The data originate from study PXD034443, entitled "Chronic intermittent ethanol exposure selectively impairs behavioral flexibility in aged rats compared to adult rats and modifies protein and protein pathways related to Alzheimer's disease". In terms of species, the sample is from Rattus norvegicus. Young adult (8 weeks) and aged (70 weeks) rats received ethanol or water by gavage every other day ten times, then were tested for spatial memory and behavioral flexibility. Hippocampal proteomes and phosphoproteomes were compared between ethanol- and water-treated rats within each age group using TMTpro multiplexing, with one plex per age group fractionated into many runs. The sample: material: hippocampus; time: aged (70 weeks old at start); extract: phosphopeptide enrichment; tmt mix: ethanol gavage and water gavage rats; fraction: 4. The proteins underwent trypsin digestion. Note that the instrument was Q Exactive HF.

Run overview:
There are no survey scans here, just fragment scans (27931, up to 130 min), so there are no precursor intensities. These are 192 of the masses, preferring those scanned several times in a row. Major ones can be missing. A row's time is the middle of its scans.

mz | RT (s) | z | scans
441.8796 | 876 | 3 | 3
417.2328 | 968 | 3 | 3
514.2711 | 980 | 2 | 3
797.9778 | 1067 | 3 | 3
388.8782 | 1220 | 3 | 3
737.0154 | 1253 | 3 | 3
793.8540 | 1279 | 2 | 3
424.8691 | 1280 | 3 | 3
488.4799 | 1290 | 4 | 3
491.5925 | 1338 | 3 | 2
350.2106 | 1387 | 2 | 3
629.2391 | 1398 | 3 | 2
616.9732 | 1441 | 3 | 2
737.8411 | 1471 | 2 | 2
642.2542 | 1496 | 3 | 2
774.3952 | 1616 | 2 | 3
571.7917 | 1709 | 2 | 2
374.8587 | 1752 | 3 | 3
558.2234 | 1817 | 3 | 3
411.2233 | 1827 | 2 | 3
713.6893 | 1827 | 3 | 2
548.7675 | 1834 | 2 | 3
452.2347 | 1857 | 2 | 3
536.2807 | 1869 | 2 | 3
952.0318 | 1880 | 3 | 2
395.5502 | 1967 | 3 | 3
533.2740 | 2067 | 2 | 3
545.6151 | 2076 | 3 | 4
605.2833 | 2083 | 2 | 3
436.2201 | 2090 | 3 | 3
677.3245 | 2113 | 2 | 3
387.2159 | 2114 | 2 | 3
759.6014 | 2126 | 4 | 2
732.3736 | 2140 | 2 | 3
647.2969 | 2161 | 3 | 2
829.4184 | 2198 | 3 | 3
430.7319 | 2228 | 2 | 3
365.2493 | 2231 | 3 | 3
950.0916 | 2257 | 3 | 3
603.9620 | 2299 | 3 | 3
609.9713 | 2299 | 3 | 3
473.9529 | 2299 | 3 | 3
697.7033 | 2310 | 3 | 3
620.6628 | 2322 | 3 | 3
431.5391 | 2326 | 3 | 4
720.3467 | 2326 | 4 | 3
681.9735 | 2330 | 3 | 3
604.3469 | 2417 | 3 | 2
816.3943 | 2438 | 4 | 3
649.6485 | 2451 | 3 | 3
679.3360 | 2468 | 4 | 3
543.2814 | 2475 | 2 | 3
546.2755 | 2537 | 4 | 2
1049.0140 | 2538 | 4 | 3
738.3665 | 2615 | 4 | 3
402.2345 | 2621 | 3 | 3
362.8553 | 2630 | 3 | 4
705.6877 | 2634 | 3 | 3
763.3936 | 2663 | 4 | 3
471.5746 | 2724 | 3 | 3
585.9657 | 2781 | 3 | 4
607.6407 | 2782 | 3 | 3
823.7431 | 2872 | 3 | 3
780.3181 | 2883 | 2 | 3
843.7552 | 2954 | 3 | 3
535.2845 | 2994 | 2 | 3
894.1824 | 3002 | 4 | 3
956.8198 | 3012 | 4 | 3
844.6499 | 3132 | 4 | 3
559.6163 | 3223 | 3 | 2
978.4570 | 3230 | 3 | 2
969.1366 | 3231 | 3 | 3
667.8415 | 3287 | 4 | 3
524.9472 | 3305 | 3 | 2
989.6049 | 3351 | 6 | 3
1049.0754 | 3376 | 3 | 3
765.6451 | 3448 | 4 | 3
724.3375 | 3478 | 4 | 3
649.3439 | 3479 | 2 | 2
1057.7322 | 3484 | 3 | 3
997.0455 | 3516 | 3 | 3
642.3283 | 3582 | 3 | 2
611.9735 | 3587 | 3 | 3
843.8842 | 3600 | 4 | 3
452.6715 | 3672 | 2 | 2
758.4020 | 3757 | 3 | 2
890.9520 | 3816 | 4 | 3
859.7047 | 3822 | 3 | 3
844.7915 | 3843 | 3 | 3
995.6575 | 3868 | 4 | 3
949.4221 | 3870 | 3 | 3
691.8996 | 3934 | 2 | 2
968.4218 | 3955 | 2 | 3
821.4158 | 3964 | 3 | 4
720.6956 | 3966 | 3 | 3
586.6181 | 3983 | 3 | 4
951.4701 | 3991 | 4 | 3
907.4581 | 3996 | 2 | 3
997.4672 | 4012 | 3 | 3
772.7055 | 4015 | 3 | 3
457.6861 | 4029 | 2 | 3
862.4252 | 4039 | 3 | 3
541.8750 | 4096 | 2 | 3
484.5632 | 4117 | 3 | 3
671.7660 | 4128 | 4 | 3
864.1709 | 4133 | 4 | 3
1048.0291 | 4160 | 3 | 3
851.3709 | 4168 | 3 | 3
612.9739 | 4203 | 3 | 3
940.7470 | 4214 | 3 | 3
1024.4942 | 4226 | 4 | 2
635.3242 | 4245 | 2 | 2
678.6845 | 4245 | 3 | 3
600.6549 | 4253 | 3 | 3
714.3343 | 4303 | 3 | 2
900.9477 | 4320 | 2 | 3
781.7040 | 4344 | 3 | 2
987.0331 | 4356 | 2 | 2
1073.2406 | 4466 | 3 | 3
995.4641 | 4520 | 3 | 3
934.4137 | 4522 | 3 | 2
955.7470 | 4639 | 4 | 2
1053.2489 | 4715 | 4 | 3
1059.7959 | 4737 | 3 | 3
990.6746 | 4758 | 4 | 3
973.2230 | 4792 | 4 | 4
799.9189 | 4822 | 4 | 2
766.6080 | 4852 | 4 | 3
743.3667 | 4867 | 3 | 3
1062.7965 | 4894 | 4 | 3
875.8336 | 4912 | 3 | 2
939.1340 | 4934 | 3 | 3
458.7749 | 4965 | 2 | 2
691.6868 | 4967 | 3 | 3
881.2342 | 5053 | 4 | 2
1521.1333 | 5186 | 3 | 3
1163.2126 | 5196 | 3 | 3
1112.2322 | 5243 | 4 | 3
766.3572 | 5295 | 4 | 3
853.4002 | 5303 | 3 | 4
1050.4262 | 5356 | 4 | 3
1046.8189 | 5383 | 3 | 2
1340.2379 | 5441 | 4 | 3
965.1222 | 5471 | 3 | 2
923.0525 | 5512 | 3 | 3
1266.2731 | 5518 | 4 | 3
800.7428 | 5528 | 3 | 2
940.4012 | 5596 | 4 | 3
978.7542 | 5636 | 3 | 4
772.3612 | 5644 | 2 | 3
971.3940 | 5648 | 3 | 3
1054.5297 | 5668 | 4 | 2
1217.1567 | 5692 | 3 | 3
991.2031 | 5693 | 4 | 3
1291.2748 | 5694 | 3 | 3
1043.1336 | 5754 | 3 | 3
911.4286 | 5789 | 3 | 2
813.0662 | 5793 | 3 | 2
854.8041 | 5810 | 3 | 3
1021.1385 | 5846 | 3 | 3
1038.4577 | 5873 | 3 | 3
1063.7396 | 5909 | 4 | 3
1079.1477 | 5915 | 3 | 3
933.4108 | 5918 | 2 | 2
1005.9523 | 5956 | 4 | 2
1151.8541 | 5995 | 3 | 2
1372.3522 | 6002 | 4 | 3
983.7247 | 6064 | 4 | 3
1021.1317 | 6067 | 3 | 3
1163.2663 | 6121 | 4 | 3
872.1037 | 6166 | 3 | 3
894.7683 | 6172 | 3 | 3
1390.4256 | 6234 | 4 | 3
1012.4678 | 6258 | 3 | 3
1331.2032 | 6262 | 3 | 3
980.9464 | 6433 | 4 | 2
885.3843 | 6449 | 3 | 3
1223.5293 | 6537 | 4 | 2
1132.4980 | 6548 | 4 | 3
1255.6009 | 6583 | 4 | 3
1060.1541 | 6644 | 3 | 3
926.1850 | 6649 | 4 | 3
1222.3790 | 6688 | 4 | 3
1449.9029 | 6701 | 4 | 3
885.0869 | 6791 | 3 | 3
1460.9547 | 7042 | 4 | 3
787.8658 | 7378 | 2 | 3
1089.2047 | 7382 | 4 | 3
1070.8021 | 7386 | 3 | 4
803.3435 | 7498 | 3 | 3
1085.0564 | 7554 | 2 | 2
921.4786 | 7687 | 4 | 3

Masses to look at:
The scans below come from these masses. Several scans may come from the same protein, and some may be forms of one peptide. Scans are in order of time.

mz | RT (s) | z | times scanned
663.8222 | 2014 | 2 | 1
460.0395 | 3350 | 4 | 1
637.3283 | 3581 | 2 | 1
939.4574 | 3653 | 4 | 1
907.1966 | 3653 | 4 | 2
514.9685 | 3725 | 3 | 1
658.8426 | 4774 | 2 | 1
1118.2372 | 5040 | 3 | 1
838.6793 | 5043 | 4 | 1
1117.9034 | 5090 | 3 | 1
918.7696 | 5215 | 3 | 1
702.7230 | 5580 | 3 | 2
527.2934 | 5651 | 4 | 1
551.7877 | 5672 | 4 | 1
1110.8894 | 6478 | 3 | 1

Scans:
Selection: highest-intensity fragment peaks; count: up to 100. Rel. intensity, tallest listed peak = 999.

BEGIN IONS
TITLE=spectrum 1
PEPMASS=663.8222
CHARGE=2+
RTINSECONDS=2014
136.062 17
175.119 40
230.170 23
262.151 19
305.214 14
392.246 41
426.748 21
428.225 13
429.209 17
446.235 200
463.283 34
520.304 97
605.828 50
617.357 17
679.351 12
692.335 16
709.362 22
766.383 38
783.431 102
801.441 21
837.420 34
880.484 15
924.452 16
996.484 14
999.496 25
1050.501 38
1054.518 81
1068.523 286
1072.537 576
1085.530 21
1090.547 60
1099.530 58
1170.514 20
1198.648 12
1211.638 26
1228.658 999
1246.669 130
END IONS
Best hit: (tmtpro)-SAGPPS(ph)PSSR 99%
Labelled peaks:
- y1+, 175.119
- y2+, 262.151
- tag ion, 305.214
- b1+, 392.246
- y4-H2O+, 428.225
- y4-NH3+, 429.209
- y4+, 446.235
- b2+, 463.283
- b3+, 520.304
- b4+, 617.357
- y7-H3PO4+, 709.362
- y8-H3PO4+, 766.383
- b6-H3PO4+, 783.431
- y9-H3PO4+, 837.420
- b7-H3PO4+, 880.484

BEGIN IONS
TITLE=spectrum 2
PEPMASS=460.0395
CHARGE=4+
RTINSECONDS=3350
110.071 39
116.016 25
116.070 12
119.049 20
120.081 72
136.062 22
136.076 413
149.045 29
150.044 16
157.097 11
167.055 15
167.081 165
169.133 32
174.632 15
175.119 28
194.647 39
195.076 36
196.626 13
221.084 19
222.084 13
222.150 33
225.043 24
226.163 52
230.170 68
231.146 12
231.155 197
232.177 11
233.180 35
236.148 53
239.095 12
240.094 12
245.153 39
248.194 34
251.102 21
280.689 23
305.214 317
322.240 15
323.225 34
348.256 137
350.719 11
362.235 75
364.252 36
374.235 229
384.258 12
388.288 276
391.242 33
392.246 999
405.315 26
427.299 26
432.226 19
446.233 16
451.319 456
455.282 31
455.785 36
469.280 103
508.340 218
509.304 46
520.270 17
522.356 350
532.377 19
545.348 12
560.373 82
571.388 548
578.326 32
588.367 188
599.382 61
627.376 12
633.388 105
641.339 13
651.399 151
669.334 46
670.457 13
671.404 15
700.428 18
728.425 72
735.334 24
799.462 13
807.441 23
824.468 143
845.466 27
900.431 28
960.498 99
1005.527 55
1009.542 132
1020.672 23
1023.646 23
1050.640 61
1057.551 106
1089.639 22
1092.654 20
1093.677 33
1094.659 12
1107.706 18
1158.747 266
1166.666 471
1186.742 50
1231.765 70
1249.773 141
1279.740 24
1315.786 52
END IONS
Best hit: (tmtpro)-SPVK(tmtpro)S(-h2o)PEAK(tmtpro) 85%
Labelled peaks:
- y1++, 226.163
- tag ion, 305.214
- a1+, 364.252
- b1+, 392.246
- y1+, 451.319
- prec-NH3++++, 455.785
- y2+, 522.356
- b5++, 545.348
- a3+, 560.373
- b3+, 588.367
- int K(tmtpro)S(-h2o)P, 599.382
- y3-H2O+, 633.388
- y3+, 651.399
- int K(tmtpro)S(-h2o)PE, 728.425
- y5-H2O+, 799.462
- b4+, 1020.672
- a6+, 1158.747
- b6+, 1186.742
- y6-H2O+, 1231.765
- y6+, 1249.773
- b7+, 1315.786

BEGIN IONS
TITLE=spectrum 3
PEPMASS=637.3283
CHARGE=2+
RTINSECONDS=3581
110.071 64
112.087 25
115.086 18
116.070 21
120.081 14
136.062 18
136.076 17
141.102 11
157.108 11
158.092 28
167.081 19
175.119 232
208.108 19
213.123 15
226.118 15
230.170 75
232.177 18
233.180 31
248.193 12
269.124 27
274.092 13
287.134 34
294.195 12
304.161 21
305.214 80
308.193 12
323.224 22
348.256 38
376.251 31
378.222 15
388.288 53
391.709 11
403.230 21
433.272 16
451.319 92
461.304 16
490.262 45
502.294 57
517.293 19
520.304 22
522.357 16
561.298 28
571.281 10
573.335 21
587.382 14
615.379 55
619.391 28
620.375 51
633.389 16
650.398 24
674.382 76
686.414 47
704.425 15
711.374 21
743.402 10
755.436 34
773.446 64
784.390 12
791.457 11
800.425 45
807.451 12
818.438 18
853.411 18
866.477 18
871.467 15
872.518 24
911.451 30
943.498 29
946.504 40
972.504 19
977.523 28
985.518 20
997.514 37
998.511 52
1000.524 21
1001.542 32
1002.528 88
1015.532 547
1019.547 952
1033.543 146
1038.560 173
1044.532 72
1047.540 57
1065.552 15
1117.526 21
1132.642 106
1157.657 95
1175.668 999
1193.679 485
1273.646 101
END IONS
Best hit: (tmtpro)-AGS(ph)LASVER 99%
Labelled peaks:
- imm. R-NH3, 112.087
- y1-H2O+, 157.108
- y1-NH3+, 158.092
- y1+, 175.119
- y2-NH3+, 287.134
- y2+, 304.161
- tag ion, 305.214
- a1+, 348.256
- b1+, 376.251
- y3+, 403.230
- b2+, 433.272
- y4+, 490.262
- b3-H3PO4+, 502.294
- y5+, 561.298
- b4-H3PO4+, 615.379
- y6+, 674.382
- b5-H3PO4+, 686.414
- y7-H3PO4+, 743.402
- b6-H3PO4+, 773.446
- b5+, 784.390
- y8-H3PO4+, 800.425
- b6-H2O+, 853.411
- b7-H3PO4+, 872.518
- prec+, 1273.646

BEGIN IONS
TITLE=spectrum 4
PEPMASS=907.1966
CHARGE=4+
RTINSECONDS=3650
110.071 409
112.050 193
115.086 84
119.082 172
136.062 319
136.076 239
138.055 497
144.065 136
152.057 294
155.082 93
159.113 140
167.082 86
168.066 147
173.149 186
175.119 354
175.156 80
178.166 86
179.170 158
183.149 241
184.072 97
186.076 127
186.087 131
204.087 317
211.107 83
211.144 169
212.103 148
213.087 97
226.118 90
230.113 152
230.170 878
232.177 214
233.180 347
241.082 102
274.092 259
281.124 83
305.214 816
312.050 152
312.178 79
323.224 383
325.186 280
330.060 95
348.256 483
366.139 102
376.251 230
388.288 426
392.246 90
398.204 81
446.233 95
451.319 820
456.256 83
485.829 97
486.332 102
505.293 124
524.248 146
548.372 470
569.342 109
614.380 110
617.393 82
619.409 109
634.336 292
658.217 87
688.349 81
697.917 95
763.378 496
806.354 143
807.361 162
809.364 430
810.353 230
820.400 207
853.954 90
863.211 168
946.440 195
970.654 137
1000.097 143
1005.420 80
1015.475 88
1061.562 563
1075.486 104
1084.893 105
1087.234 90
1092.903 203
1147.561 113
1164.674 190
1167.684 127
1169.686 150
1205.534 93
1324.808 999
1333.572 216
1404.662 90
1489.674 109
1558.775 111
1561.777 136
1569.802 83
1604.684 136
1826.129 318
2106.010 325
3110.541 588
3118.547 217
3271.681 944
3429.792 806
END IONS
Best hit: (tmtpro)-AEEEGGS(ph)EEEVGDK(tmtpro)S(ph)PQESK(tmtpro)K(tmtpro) 99%
Labelled peaks:
- tag ion, 305.214
- a1+, 348.256
- b1+, 376.251
- y1+, 451.319
- y3++, 485.829
- y3++ isotope, 486.332
- b2+, 505.293
- y5++, 614.380
- b3+, 634.336
- b4+, 763.378
- b5+, 820.400
- b7-H3PO4+, 946.440
- y3+, 970.654
- b8-H3PO4+, 1075.486
- y6+, 1324.808
- b10-H3PO4+, 1333.572
- b13-H3PO4+, 1604.684
- y8-H3PO4+, 1826.129

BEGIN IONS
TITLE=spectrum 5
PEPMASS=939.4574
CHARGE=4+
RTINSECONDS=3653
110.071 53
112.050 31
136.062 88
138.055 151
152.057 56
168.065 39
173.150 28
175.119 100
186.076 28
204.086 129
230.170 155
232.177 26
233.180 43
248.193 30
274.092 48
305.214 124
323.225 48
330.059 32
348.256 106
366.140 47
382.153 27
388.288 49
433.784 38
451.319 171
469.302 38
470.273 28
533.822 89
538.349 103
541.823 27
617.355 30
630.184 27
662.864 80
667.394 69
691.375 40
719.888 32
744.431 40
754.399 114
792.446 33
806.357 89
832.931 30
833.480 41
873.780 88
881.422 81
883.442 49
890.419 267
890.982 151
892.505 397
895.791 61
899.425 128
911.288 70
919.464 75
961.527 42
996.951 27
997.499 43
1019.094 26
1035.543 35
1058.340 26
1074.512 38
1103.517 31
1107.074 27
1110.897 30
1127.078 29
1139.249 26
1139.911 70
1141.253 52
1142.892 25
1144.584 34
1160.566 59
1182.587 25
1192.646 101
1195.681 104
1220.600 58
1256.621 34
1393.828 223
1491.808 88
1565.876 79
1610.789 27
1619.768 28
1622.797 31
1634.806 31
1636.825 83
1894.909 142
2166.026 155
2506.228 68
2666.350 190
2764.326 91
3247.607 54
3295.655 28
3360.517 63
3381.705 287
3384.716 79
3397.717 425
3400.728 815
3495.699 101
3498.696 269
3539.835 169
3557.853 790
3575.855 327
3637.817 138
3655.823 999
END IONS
Best hit: (tmtpro)-EK(tmtpro)AEEEGGS(ph)EEEVGDK(tmtpro)S(ph)PQESK(tmtpro) 99%
Labelled peaks:
- tag ion, 305.214
- b2++, 433.784
- y1+, 451.319
- b3++, 469.302
- b4++, 533.822
- y2+, 538.349
- b6++, 662.864
- y3+, 667.394
- b7++, 691.375
- b8++, 719.888
- b9-H3PO4++, 754.399
- b11-H3PO4++, 883.442
- y5+, 892.505
- y6-H3PO4+, 961.527
- b12++, 996.951
- b13-H3PO4++, 997.499
- b5+, 1195.681
- y7-H3PO4+, 1393.828
- y7+, 1491.808
- y9-H3PO4+, 1565.876
- b10-H3PO4+, 1636.825
- b12-H3PO4+, 1894.909
- b15-H3PO4+, 2166.026

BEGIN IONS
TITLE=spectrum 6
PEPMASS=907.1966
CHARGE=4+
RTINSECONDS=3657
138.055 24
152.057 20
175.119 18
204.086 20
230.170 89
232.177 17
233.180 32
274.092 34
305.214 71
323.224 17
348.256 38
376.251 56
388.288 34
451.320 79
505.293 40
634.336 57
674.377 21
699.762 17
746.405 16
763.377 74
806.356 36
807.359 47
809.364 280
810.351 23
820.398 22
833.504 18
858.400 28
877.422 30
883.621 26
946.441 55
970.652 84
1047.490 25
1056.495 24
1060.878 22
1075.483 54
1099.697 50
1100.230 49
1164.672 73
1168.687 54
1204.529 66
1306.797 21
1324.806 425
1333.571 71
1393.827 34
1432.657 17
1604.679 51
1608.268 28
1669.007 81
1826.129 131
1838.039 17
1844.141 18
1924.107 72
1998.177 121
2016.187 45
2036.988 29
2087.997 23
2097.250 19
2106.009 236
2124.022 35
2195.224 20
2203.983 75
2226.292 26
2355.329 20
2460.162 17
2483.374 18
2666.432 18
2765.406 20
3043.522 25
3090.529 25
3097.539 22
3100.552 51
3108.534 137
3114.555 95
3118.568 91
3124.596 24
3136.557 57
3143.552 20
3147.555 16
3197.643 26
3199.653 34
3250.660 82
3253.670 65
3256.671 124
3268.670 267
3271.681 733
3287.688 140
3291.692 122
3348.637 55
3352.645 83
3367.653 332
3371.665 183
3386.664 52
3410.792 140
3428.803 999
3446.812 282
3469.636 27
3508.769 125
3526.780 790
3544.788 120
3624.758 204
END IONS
Same precursor as scan 4 and at about the same time. The peaks in common include scan 4's b1+, b2+, b3+, b4+, b5+, y1+, y3+ and y6+.
Best hit: (tmtpro)-AEEEGGS(ph)EEEVGDK(tmtpro)S(ph)PQESK(tmtpro)K(tmtpro) 99%
Labelled peaks:
- tag ion, 305.214
- a1+, 348.256
- b1+, 376.251
- y1+, 451.320
- b2+, 505.293
- b3+, 634.336
- y7++, 746.405
- b4+, 763.377
- b5+, 820.398
- b6+, 877.422
- y2+, 883.621
- b7-H3PO4+, 946.441
- y3+, 970.652
- b8-H3PO4+, 1075.483
- y4+, 1099.697
- b9-H3PO4+, 1204.529
- y6-H2O+, 1306.797
- y6+, 1324.806
- b10-H3PO4+, 1333.571
- y7-H3PO4+, 1393.827
- b13-H3PO4+, 1604.679
- y8-H3PO4+, 1826.129
- y8+, 1924.107
- y10-H3PO4+, 1998.177
- b14-H3PO4+, 2036.988
- y11-H3PO4+, 2097.250
- y11+, 2195.224
- b15-H3PO4+, 2203.983
- y12-H3PO4+, 2226.292
- y13-H3PO4+, 2355.329
- y17-H3PO4+, 2765.406

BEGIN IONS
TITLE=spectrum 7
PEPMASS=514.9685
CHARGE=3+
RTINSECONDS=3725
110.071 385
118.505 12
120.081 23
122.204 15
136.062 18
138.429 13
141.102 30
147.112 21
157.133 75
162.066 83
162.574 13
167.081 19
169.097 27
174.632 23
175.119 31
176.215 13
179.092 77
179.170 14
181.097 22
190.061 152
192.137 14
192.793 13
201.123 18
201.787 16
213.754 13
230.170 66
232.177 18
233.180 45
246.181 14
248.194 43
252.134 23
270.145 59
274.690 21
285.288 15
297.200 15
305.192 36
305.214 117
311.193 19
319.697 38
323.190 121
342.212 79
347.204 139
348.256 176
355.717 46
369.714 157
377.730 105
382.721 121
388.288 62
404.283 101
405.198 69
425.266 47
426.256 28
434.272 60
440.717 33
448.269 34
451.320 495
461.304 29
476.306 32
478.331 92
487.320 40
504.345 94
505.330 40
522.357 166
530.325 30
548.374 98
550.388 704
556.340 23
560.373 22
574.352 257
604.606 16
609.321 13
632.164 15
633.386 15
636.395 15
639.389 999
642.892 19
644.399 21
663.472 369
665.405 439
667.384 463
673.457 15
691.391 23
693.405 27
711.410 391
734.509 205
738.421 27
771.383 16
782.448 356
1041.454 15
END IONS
Best hit: (tmtpro)-VTS(ph)HAIVK(tmtpro) 95%
Labelled peaks:
- imm. H, 110.071
- tag ion, 305.214
- b1+, 404.283
- b4++, 405.198
- b5++, 440.717
- b6-H3PO4++, 448.269
- y1+, 451.320
- b2-H2O+, 487.320
- b2+, 505.330
- y2+, 550.388
- b3-H3PO4+, 574.352
- y3+, 663.472
- b4-H3PO4+, 711.410
- y4+, 734.509
- b5-H3PO4+, 782.448

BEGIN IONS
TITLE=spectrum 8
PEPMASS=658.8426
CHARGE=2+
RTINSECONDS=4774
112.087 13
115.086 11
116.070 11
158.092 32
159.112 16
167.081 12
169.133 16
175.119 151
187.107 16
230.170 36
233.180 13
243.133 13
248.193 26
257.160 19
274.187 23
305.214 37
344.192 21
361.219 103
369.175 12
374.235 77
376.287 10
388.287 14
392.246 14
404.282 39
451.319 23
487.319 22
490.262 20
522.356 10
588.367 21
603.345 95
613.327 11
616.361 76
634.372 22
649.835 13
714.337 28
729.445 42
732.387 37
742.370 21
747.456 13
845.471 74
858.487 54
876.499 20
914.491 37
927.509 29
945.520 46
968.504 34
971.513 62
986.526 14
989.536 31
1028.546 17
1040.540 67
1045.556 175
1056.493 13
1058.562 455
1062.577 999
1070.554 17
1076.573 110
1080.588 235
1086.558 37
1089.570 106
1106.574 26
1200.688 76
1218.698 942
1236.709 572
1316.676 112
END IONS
Best hit: (tmtpro)-S(ph)IELESVR 99%
Labelled peaks:
- imm. R-NH3, 112.087
- y1-NH3+, 158.092
- y1+, 175.119
- y2-NH3+, 257.160
- y2+, 274.187
- tag ion, 305.214
- y3-NH3+, 344.192
- y3+, 361.219
- b2-H3PO4+, 487.319
- y4+, 490.262
- y5+, 603.345
- b3-H3PO4+, 616.361
- prec-H2O++, 649.835
- b3+, 714.337
- b4-H3PO4+, 729.445
- y6+, 732.387
- y7+, 845.471
- b5-H3PO4+, 858.487
- b6-H3PO4+, 945.520
- prec+, 1316.676

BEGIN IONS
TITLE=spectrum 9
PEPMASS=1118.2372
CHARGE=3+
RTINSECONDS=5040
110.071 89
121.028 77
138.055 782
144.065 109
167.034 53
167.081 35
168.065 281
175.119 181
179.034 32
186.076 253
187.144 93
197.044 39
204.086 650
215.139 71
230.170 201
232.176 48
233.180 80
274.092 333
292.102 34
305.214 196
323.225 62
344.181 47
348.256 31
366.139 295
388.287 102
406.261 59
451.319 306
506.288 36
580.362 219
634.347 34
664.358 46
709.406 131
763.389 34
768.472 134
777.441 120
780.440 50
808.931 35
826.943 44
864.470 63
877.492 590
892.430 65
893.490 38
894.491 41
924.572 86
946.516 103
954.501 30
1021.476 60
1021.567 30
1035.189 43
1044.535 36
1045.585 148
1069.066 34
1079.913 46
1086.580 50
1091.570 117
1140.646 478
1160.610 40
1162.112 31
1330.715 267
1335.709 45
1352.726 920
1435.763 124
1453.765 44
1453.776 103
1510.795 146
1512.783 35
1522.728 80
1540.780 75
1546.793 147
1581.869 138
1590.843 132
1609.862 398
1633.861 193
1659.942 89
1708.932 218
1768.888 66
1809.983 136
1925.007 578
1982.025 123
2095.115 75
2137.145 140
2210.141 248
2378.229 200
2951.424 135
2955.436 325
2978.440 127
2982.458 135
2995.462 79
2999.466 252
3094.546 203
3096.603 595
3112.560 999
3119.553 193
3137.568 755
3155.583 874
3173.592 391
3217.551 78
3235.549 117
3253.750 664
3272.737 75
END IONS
Best hit: (tmtpro)-GSGQEEEK(tmtpro)GVVTN(deam)GLDVS(ph)PAEEK(tmtpro) 90%
Labelled peaks:
- tag ion, 305.214
- y1+, 451.319
- b3+, 506.288
- y2+, 580.362
- b4+, 634.347
- y3+, 709.406
- b5+, 763.389
- y4+, 780.440
- y5+, 877.492
- b6+, 892.430
- y6-H3PO4+, 946.516
- b13-NH3++, 954.501
- b7+, 1021.476
- y7-H3PO4+, 1045.585
- y8-H3PO4+, 1160.610
- y10-H3PO4+, 1330.715
- b8-H2O+, 1435.763
- b8+, 1453.776
- b9+, 1510.795
- y12-H3PO4+, 1546.793
- a10+, 1581.869
- b10+, 1609.862
- b11+, 1708.932
- b12+, 1809.983
- b13+, 1925.007
- b14+, 1982.025
- b15+, 2095.115
- b16+, 2210.141
- b18-H3PO4+, 2378.229

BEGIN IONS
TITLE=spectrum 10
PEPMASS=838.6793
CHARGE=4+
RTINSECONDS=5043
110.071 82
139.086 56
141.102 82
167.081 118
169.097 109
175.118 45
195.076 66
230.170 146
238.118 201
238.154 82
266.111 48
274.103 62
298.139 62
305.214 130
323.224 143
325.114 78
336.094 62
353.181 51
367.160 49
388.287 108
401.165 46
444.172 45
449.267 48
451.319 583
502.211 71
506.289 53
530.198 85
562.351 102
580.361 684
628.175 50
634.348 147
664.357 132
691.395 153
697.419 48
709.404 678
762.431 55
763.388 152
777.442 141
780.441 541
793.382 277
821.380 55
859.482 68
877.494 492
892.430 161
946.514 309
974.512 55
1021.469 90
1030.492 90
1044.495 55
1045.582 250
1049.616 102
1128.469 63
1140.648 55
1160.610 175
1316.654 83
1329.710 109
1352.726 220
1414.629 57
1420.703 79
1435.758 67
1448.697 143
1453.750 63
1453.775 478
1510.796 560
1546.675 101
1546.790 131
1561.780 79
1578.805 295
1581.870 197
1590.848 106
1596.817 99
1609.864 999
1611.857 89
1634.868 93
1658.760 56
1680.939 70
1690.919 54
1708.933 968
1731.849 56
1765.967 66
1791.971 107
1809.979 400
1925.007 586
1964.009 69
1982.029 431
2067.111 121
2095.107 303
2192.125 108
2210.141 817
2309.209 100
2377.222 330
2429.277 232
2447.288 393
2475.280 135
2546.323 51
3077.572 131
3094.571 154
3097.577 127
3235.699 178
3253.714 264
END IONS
Against scan 9, this peptide measures about 1.00 Da lighter. Recurring here: that scan's b10+, b11+, b12+, y1+, y2+, y3+, y4+ and y5+.
Best hit: (tmtpro)-GSGQEEEK(tmtpro)GVVTNGLDVS(ph)PAEEK(tmtpro) 90%
Labelled peaks:
- int PA-CO, 141.102
- int PA, 169.097
- int PAE, 298.139
- tag ion, 305.214
- int S(ph)PA, 336.094
- int GQEE, 444.172
- b2+, 449.267
- y1+, 451.319
- b3+, 506.289
- y2-H2O+, 562.351
- y2+, 580.361
- b4+, 634.348
- y3-H2O+, 691.395
- y3+, 709.404
- y4-H2O+, 762.431
- b5+, 763.388
- y4+, 780.441
- y5-H2O+, 859.482
- y5+, 877.494
- b6+, 892.430
- y6-H3PO4+, 946.514
- b7+, 1021.469
- y6+, 1044.495
- y7-H3PO4+, 1045.582
- y8-H3PO4+, 1160.610
- b8-H2O+, 1435.758
- b8+, 1453.775
- b9+, 1510.796
- a10+, 1581.870
- b10+, 1609.864
- a11+, 1680.939
- b11-H2O+, 1690.919
- b11+, 1708.933
- b12-H2O+, 1791.971
- b12+, 1809.979
- b14-NH3+, 1964.009
- b16-NH3+, 2192.125

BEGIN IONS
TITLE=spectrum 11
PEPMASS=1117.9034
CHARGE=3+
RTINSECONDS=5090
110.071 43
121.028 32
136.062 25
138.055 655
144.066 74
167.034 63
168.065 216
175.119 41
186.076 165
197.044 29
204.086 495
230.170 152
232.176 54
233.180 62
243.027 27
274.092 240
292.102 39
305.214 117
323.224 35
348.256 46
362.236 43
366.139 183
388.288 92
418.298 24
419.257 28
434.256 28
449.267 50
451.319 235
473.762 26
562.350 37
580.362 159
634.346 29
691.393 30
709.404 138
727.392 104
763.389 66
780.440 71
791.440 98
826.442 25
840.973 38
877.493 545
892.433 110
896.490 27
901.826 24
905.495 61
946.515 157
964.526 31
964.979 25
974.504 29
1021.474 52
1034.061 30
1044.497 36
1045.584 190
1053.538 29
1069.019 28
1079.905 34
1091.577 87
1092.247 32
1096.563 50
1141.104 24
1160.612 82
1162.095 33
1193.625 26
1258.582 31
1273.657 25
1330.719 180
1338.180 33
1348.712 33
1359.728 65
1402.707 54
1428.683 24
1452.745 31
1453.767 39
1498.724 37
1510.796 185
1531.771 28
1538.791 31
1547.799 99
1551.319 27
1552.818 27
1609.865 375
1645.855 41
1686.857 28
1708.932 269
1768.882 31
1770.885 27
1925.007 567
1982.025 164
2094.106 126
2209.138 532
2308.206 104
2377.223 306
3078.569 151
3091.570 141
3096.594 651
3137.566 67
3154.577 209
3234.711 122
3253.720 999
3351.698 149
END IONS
The same neutral mass as scan 10, at another charge. Recurring here: scan 10's b10+, b11+, y1+, y2+, y3+, y4+, y5+ and y6+.
Best hit: (tmtpro)-GSGQEEEK(tmtpro)GVVTNGLDVS(ph)PAEEK(tmtpro) 90%
Labelled peaks:
- tag ion, 305.214
- b1+, 362.236
- b2+, 449.267
- y1+, 451.319
- y6-H3PO4++, 473.762
- y2-H2O+, 562.350
- y2+, 580.362
- b4+, 634.346
- y3-H2O+, 691.393
- y3+, 709.404
- b8++, 727.392
- b5+, 763.389
- y4+, 780.440
- y5+, 877.493
- b6+, 892.433
- b12-H2O++, 896.490
- b12++, 905.495
- y6-H3PO4+, 946.515
- b7+, 1021.474
- y6+, 1044.497
- y7-H3PO4+, 1045.584
- b16-NH3++, 1096.563
- y8-H3PO4+, 1160.612
- y8+, 1258.582
- y10-H3PO4+, 1330.719
- y10+, 1428.683
- b8+, 1453.767
- b9+, 1510.796
- b10+, 1609.865
- b11+, 1708.932
- b16+, 2209.138
- b17+, 2308.206
- prec+, 3351.698

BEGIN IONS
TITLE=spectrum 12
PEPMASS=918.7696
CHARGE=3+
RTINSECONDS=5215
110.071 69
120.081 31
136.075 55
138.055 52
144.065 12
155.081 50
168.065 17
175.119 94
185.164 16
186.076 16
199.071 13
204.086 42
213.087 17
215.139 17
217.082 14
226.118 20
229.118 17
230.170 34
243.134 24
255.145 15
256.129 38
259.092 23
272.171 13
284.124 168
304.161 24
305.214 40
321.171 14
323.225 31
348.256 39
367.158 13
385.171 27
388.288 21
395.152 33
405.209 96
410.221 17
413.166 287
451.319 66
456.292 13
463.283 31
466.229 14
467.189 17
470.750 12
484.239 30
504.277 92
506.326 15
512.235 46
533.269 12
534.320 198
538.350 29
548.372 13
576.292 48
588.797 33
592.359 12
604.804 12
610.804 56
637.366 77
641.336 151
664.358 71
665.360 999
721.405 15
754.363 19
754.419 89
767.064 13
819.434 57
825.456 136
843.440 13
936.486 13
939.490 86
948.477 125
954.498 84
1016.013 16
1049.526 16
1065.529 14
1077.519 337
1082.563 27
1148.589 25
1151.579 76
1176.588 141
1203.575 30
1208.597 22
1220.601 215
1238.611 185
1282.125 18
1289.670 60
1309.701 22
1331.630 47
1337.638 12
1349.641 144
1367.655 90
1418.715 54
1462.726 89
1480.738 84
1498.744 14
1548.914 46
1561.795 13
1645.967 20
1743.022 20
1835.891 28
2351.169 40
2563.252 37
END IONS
Best hit: (tmtpro)-GTAMPGEEVLESS(ph)QEALHVTER 98%
Labelled peaks:
- imm. H, 110.071
- int PG, 155.081
- y1+, 175.119
- int ES-H2O, 199.071
- int LE-CO, 215.139
- int ES, 217.082
- int EV, 229.118
- int LE, 243.134
- int EE, 259.092
- int PGE, 284.124
- y2+, 304.161
- tag ion, 305.214
- y5++, 321.171
- y3+, 405.209
- int PGEE, 413.166
- b2+, 463.283
- y4+, 504.277
- a3+, 506.326
- int PGEEV, 512.235
- y9-NH3++, 533.269
- b3+, 534.320
- y10-H3PO4++, 576.292
- a4+, 637.366
- y5+, 641.336
- b4+, 665.360
- y6+, 754.419
- b6+, 819.434
- y7+, 825.456
- y8-H2O+, 936.486
- b7+, 948.477
- y8+, 954.498
- a8+, 1049.526
- y9-NH3+, 1065.529
- b8+, 1077.519
- y9+, 1082.563
- a9+, 1148.589
- y10-H3PO4+, 1151.579
- b9+, 1176.588
- y11-H3PO4+, 1238.611
- b10+, 1289.670
- y12-H3PO4+, 1367.655
- b11+, 1418.715
- y13-H3PO4+, 1480.738

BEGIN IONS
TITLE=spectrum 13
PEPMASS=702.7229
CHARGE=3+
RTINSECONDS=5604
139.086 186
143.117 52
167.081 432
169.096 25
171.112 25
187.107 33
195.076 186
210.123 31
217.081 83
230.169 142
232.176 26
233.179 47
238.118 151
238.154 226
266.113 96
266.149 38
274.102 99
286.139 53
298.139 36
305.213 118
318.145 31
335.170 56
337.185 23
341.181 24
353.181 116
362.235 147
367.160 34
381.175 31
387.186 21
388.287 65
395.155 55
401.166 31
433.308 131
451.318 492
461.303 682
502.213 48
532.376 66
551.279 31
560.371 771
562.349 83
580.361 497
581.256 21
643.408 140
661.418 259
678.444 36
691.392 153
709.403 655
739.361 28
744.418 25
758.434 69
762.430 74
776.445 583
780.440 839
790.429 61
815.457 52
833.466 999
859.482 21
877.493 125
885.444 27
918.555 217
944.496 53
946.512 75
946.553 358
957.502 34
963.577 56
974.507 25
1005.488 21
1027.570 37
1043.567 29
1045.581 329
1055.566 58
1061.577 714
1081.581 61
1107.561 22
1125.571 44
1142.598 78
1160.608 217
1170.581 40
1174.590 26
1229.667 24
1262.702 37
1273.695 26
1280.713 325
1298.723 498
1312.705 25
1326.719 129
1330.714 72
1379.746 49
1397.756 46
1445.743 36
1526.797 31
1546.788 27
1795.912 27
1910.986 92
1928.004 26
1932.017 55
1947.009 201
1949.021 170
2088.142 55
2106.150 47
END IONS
Relative to scan 10, this peptide measures about 1245.54 Da lighter. Recurring here: scan 10's y1+, y2+, y3+, y4+ and y5+.
Best hit: (tmtpro)-GVVTN(-nh3)GLDVSPAEEK(tmtpro) 75%
Labelled peaks:
- int GL-CO, 143.117
- int PA, 169.096
- int GL, 171.112
- int VS, 187.107
- int GLD, 286.139
- int VTN(-nh3), 298.139
- tag ion, 305.213
- b1+, 362.235
- a2+, 433.308
- y1+, 451.318
- b2+, 461.303
- a3+, 532.376
- b3+, 560.371
- y2-H2O+, 562.349
- y2+, 580.361
- b4-H2O+, 643.408
- b4+, 661.418
- y3-H2O+, 691.392
- y3+, 709.403
- b5+, 758.434
- y4-H2O+, 762.430
- y4+, 780.440
- b6+, 815.457
- y5-H2O+, 859.482
- y5+, 877.493
- y6-H2O+, 946.512
- b8+, 1043.567
- y7-H2O+, 1045.581
- y8-H2O+, 1160.608
- b10+, 1229.667
- y9-H2O+, 1273.695
- a11+, 1298.723
- b11+, 1326.719
- y10-H2O+, 1330.714
- b12-H2O+, 1379.746
- b12+, 1397.756
- y11+, 1445.743
- b13+, 1526.797
- y12+, 1546.788
- prec+, 2106.150

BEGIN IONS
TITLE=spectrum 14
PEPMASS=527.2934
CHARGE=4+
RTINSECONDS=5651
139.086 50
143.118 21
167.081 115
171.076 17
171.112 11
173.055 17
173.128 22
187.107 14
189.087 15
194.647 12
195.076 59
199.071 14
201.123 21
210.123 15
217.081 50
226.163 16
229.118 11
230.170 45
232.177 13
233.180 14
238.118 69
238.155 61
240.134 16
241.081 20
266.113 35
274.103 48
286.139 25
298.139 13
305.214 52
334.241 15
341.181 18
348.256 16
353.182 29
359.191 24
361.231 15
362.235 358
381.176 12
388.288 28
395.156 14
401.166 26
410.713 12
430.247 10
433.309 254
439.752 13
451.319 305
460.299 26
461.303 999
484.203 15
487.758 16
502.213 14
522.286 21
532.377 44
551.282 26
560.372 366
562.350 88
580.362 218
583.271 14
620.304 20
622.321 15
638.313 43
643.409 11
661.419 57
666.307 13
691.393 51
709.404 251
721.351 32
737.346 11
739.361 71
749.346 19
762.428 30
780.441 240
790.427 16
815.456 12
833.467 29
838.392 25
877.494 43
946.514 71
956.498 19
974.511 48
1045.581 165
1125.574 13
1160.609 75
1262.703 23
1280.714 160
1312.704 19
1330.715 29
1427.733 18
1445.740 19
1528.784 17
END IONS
Relative to scan 10, the neutral mass is about 1245.54 Da lighter. Recurring here: that scan's y1+, y2+, y3+, y4+ and y5+.
Best hit: (tmtpro)-GVVTN(-nh3)GLDVSPAEEK(tmtpro) 75%
Labelled peaks:
- int GL-CO, 143.118
- int TN(-nh3)-CO, 171.076
- int GL, 171.112
- int VT-CO, 173.128
- int VS, 187.107
- int TN(-nh3), 199.071
- int VT, 201.123
- y1++, 226.163
- int LD, 229.118
- int GLD, 286.139
- int VTN(-nh3), 298.139
- tag ion, 305.214
- a1+, 334.241
- b1+, 362.235
- y5-H2O++, 430.247
- a2+, 433.309
- y1+, 451.319
- b2+, 461.303
- a3+, 532.377
- b3+, 560.372
- y2-H2O+, 562.350
- y2+, 580.362
- b4-H2O+, 643.409
- b4+, 661.419
- y3-H2O+, 691.393
- y3+, 709.404
- y4-H2O+, 762.428
- y4+, 780.441
- b6+, 815.456
- y5+, 877.494
- y6-H2O+, 946.514
- y7-H2O+, 1045.581
- y8-H2O+, 1160.609
- y10-H2O+, 1330.715
- y11-H2O+, 1427.733
- y11+, 1445.740
- y12-H2O+, 1528.784

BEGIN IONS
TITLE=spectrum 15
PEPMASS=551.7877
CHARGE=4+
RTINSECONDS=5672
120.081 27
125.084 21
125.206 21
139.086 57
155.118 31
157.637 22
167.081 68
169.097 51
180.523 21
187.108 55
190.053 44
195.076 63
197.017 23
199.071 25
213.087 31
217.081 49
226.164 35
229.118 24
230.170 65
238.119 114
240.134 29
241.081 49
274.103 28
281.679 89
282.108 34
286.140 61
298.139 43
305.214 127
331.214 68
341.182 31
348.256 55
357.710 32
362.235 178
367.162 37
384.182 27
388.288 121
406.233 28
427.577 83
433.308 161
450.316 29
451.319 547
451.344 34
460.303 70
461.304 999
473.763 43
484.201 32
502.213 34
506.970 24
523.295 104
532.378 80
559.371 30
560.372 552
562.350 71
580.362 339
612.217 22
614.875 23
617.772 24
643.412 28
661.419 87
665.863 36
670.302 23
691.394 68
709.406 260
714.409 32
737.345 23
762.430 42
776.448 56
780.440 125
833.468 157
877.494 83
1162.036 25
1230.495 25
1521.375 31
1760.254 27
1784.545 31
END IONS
Against scan 9, this peptide measures about 1148.57 Da lighter. Shared peaks include that scan's y1+, y2+, y3+, y4+ and y5+. Moved by the same mass: scan 9's b9+ to 362.235 (b1+ here), b10+ to 461.304 (b2+ here), b11+ to 560.372 (b3+ here), b12+ to 661.419 (b4+ here), b13+ to 776.448 (b5+ here).
Best hit: (tmtpro)-GVVTN(deam)GLDVS(ph)PAEEK(tmtpro) 90%
Labelled peaks:
- int PA, 169.097
- int TN(deam)-H2O, 199.071
- int TN(deam), 217.081
- y1++, 226.164
- int LD, 229.118
- int TN(deam)G, 274.103
- y2-H2O++, 281.679
- int N(deam)GL, 286.140
- int PAE, 298.139
- tag ion, 305.214
- b1+, 362.235
- a2+, 433.308
- y1+, 451.319
- b2+, 461.304
- y6-H3PO4++, 473.763
- y7-H3PO4++, 523.295
- a3+, 532.378
- b3+, 560.372
- y2-H2O+, 562.350
- y2+, 580.362
- b4-H2O+, 643.412
- b4+, 661.419
- y10-H3PO4++, 665.863
- y3-H2O+, 691.394
- y3+, 709.406
- y4-H2O+, 762.430
- b5+, 776.448
- y4+, 780.440
- b6+, 833.468
- y5+, 877.494

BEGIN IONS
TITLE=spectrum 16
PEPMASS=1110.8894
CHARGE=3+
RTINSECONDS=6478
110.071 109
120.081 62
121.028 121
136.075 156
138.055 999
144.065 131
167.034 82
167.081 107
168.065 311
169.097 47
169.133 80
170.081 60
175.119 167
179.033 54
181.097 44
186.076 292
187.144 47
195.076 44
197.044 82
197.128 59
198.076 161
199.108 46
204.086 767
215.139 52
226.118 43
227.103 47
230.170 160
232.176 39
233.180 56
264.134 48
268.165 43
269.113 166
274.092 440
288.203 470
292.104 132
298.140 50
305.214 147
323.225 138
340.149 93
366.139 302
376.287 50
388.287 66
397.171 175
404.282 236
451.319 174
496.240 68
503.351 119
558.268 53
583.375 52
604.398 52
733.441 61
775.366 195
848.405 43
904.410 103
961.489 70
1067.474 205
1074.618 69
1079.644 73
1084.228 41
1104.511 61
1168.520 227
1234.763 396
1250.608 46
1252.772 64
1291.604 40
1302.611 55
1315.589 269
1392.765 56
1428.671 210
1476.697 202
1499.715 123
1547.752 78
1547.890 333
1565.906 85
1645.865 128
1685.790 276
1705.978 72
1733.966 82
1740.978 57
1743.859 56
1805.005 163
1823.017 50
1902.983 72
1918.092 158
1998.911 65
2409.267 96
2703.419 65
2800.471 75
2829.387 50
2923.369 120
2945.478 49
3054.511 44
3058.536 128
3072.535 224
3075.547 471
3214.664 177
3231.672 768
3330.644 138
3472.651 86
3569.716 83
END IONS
Best hit: (tmtpro)-VVTEK(tmtpro)S(ph)PTDWALFTYEGNSNDIR 90%; alternatively (tmtpro)-VVTEK(tmtpro)SPT(ph)DWALFTYEGNSNDIR 5%
The fragments leave the site open.
Labelled peaks, taking the likeliest candidate:
- imm. F, 120.081
- imm. Y, 136.075
- y1+, 175.119
- y2+, 288.203
- tag ion, 305.214
- a1+, 376.287
- b1+, 404.282
- b2+, 503.351
- b5++, 583.375
- b3+, 604.398
- b4+, 733.441
- y7+, 775.366
- y8+, 904.410
- y9+, 1067.474
- y10+, 1168.520
- b6-H3PO4+, 1234.763
- y11+, 1315.589
- y12+, 1428.671
- y13+, 1499.715
- b9-H3PO4+, 1547.890
- b9+, 1645.865
- y14+, 1685.790
- b10-H3PO4+, 1733.966
- b11-H3PO4+, 1805.005
- b11+, 1902.983
- b12-H3PO4+, 1918.092
- y17+, 1998.911
- y22-H3PO4+, 2829.387
- b21-H3PO4+, 2945.478
- b22-H3PO4+, 3058.536
- prec+, 3330.644

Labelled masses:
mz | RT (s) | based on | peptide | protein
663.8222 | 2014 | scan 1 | (tmtpro)-SAGPPS(ph)PSSR | Dbnl
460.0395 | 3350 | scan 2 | (tmtpro)-SPVK(tmtpro)S(-h2o)PEAK(tmtpro) | Nefm
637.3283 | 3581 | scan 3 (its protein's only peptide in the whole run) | (tmtpro)-AGS(ph)LASVER | Klhl26 (rests on one peptide)
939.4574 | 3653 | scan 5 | (tmtpro)-EK(tmtpro)AEEEGGS(ph)EEEVGDK(tmtpro)S(ph)PQESK(tmtpro) | Nefm
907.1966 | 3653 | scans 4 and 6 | (tmtpro)-AEEEGGS(ph)EEEVGDK(tmtpro)S(ph)PQESK(tmtpro)K(tmtpro) | Nefm
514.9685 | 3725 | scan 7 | (tmtpro)-VTS(ph)HAIVK(tmtpro) | Nefm
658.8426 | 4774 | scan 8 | (tmtpro)-S(ph)IELESVR | Nefm
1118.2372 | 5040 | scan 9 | (tmtpro)-GSGQEEEK(tmtpro)GVVTN(deam)GLDVS(ph)PAEEK(tmtpro) | Nefm
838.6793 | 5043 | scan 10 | (tmtpro)-GSGQEEEK(tmtpro)GVVTNGLDVS(ph)PAEEK(tmtpro) | Nefm
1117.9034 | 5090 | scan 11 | (tmtpro)-GSGQEEEK(tmtpro)GVVTNGLDVS(ph)PAEEK(tmtpro) | Nefm
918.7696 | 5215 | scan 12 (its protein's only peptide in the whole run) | (tmtpro)-GTAMPGEEVLESS(ph)QEALHVTER | Grem1 (rests on one peptide)
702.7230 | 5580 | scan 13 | (tmtpro)-GVVTN(-nh3)GLDVSPAEEK(tmtpro) (uncertain) | Nefm, if the peptide is right
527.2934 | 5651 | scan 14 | (tmtpro)-GVVTN(-nh3)GLDVSPAEEK(tmtpro) (uncertain) | Nefm, if the peptide is right
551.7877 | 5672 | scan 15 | (tmtpro)-GVVTN(deam)GLDVS(ph)PAEEK(tmtpro) | Nefm
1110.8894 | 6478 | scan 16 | (tmtpro)-VVTEK(tmtpro)S(ph)PTDWALFTYEGNSNDIR (site uncertain) | Dbnl

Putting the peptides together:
- Scans 1 and 16: 2 peptides of Drebrin-like protein (Dbnl, Q9JHL4). These scans cover residues 19-41 and 230-239 of its 436 residues.
- Scans 2, 4, 5, 6, 7, 8, 9, 10, 11 and 15: 7 peptides of Neurofilament medium polypeptide (Nefm, P12839). These scans cover residues 327-334, 503-511, 705-727, 750-772 and 833-840 of its 846 residues. Scans 13 and 14 may belong here too.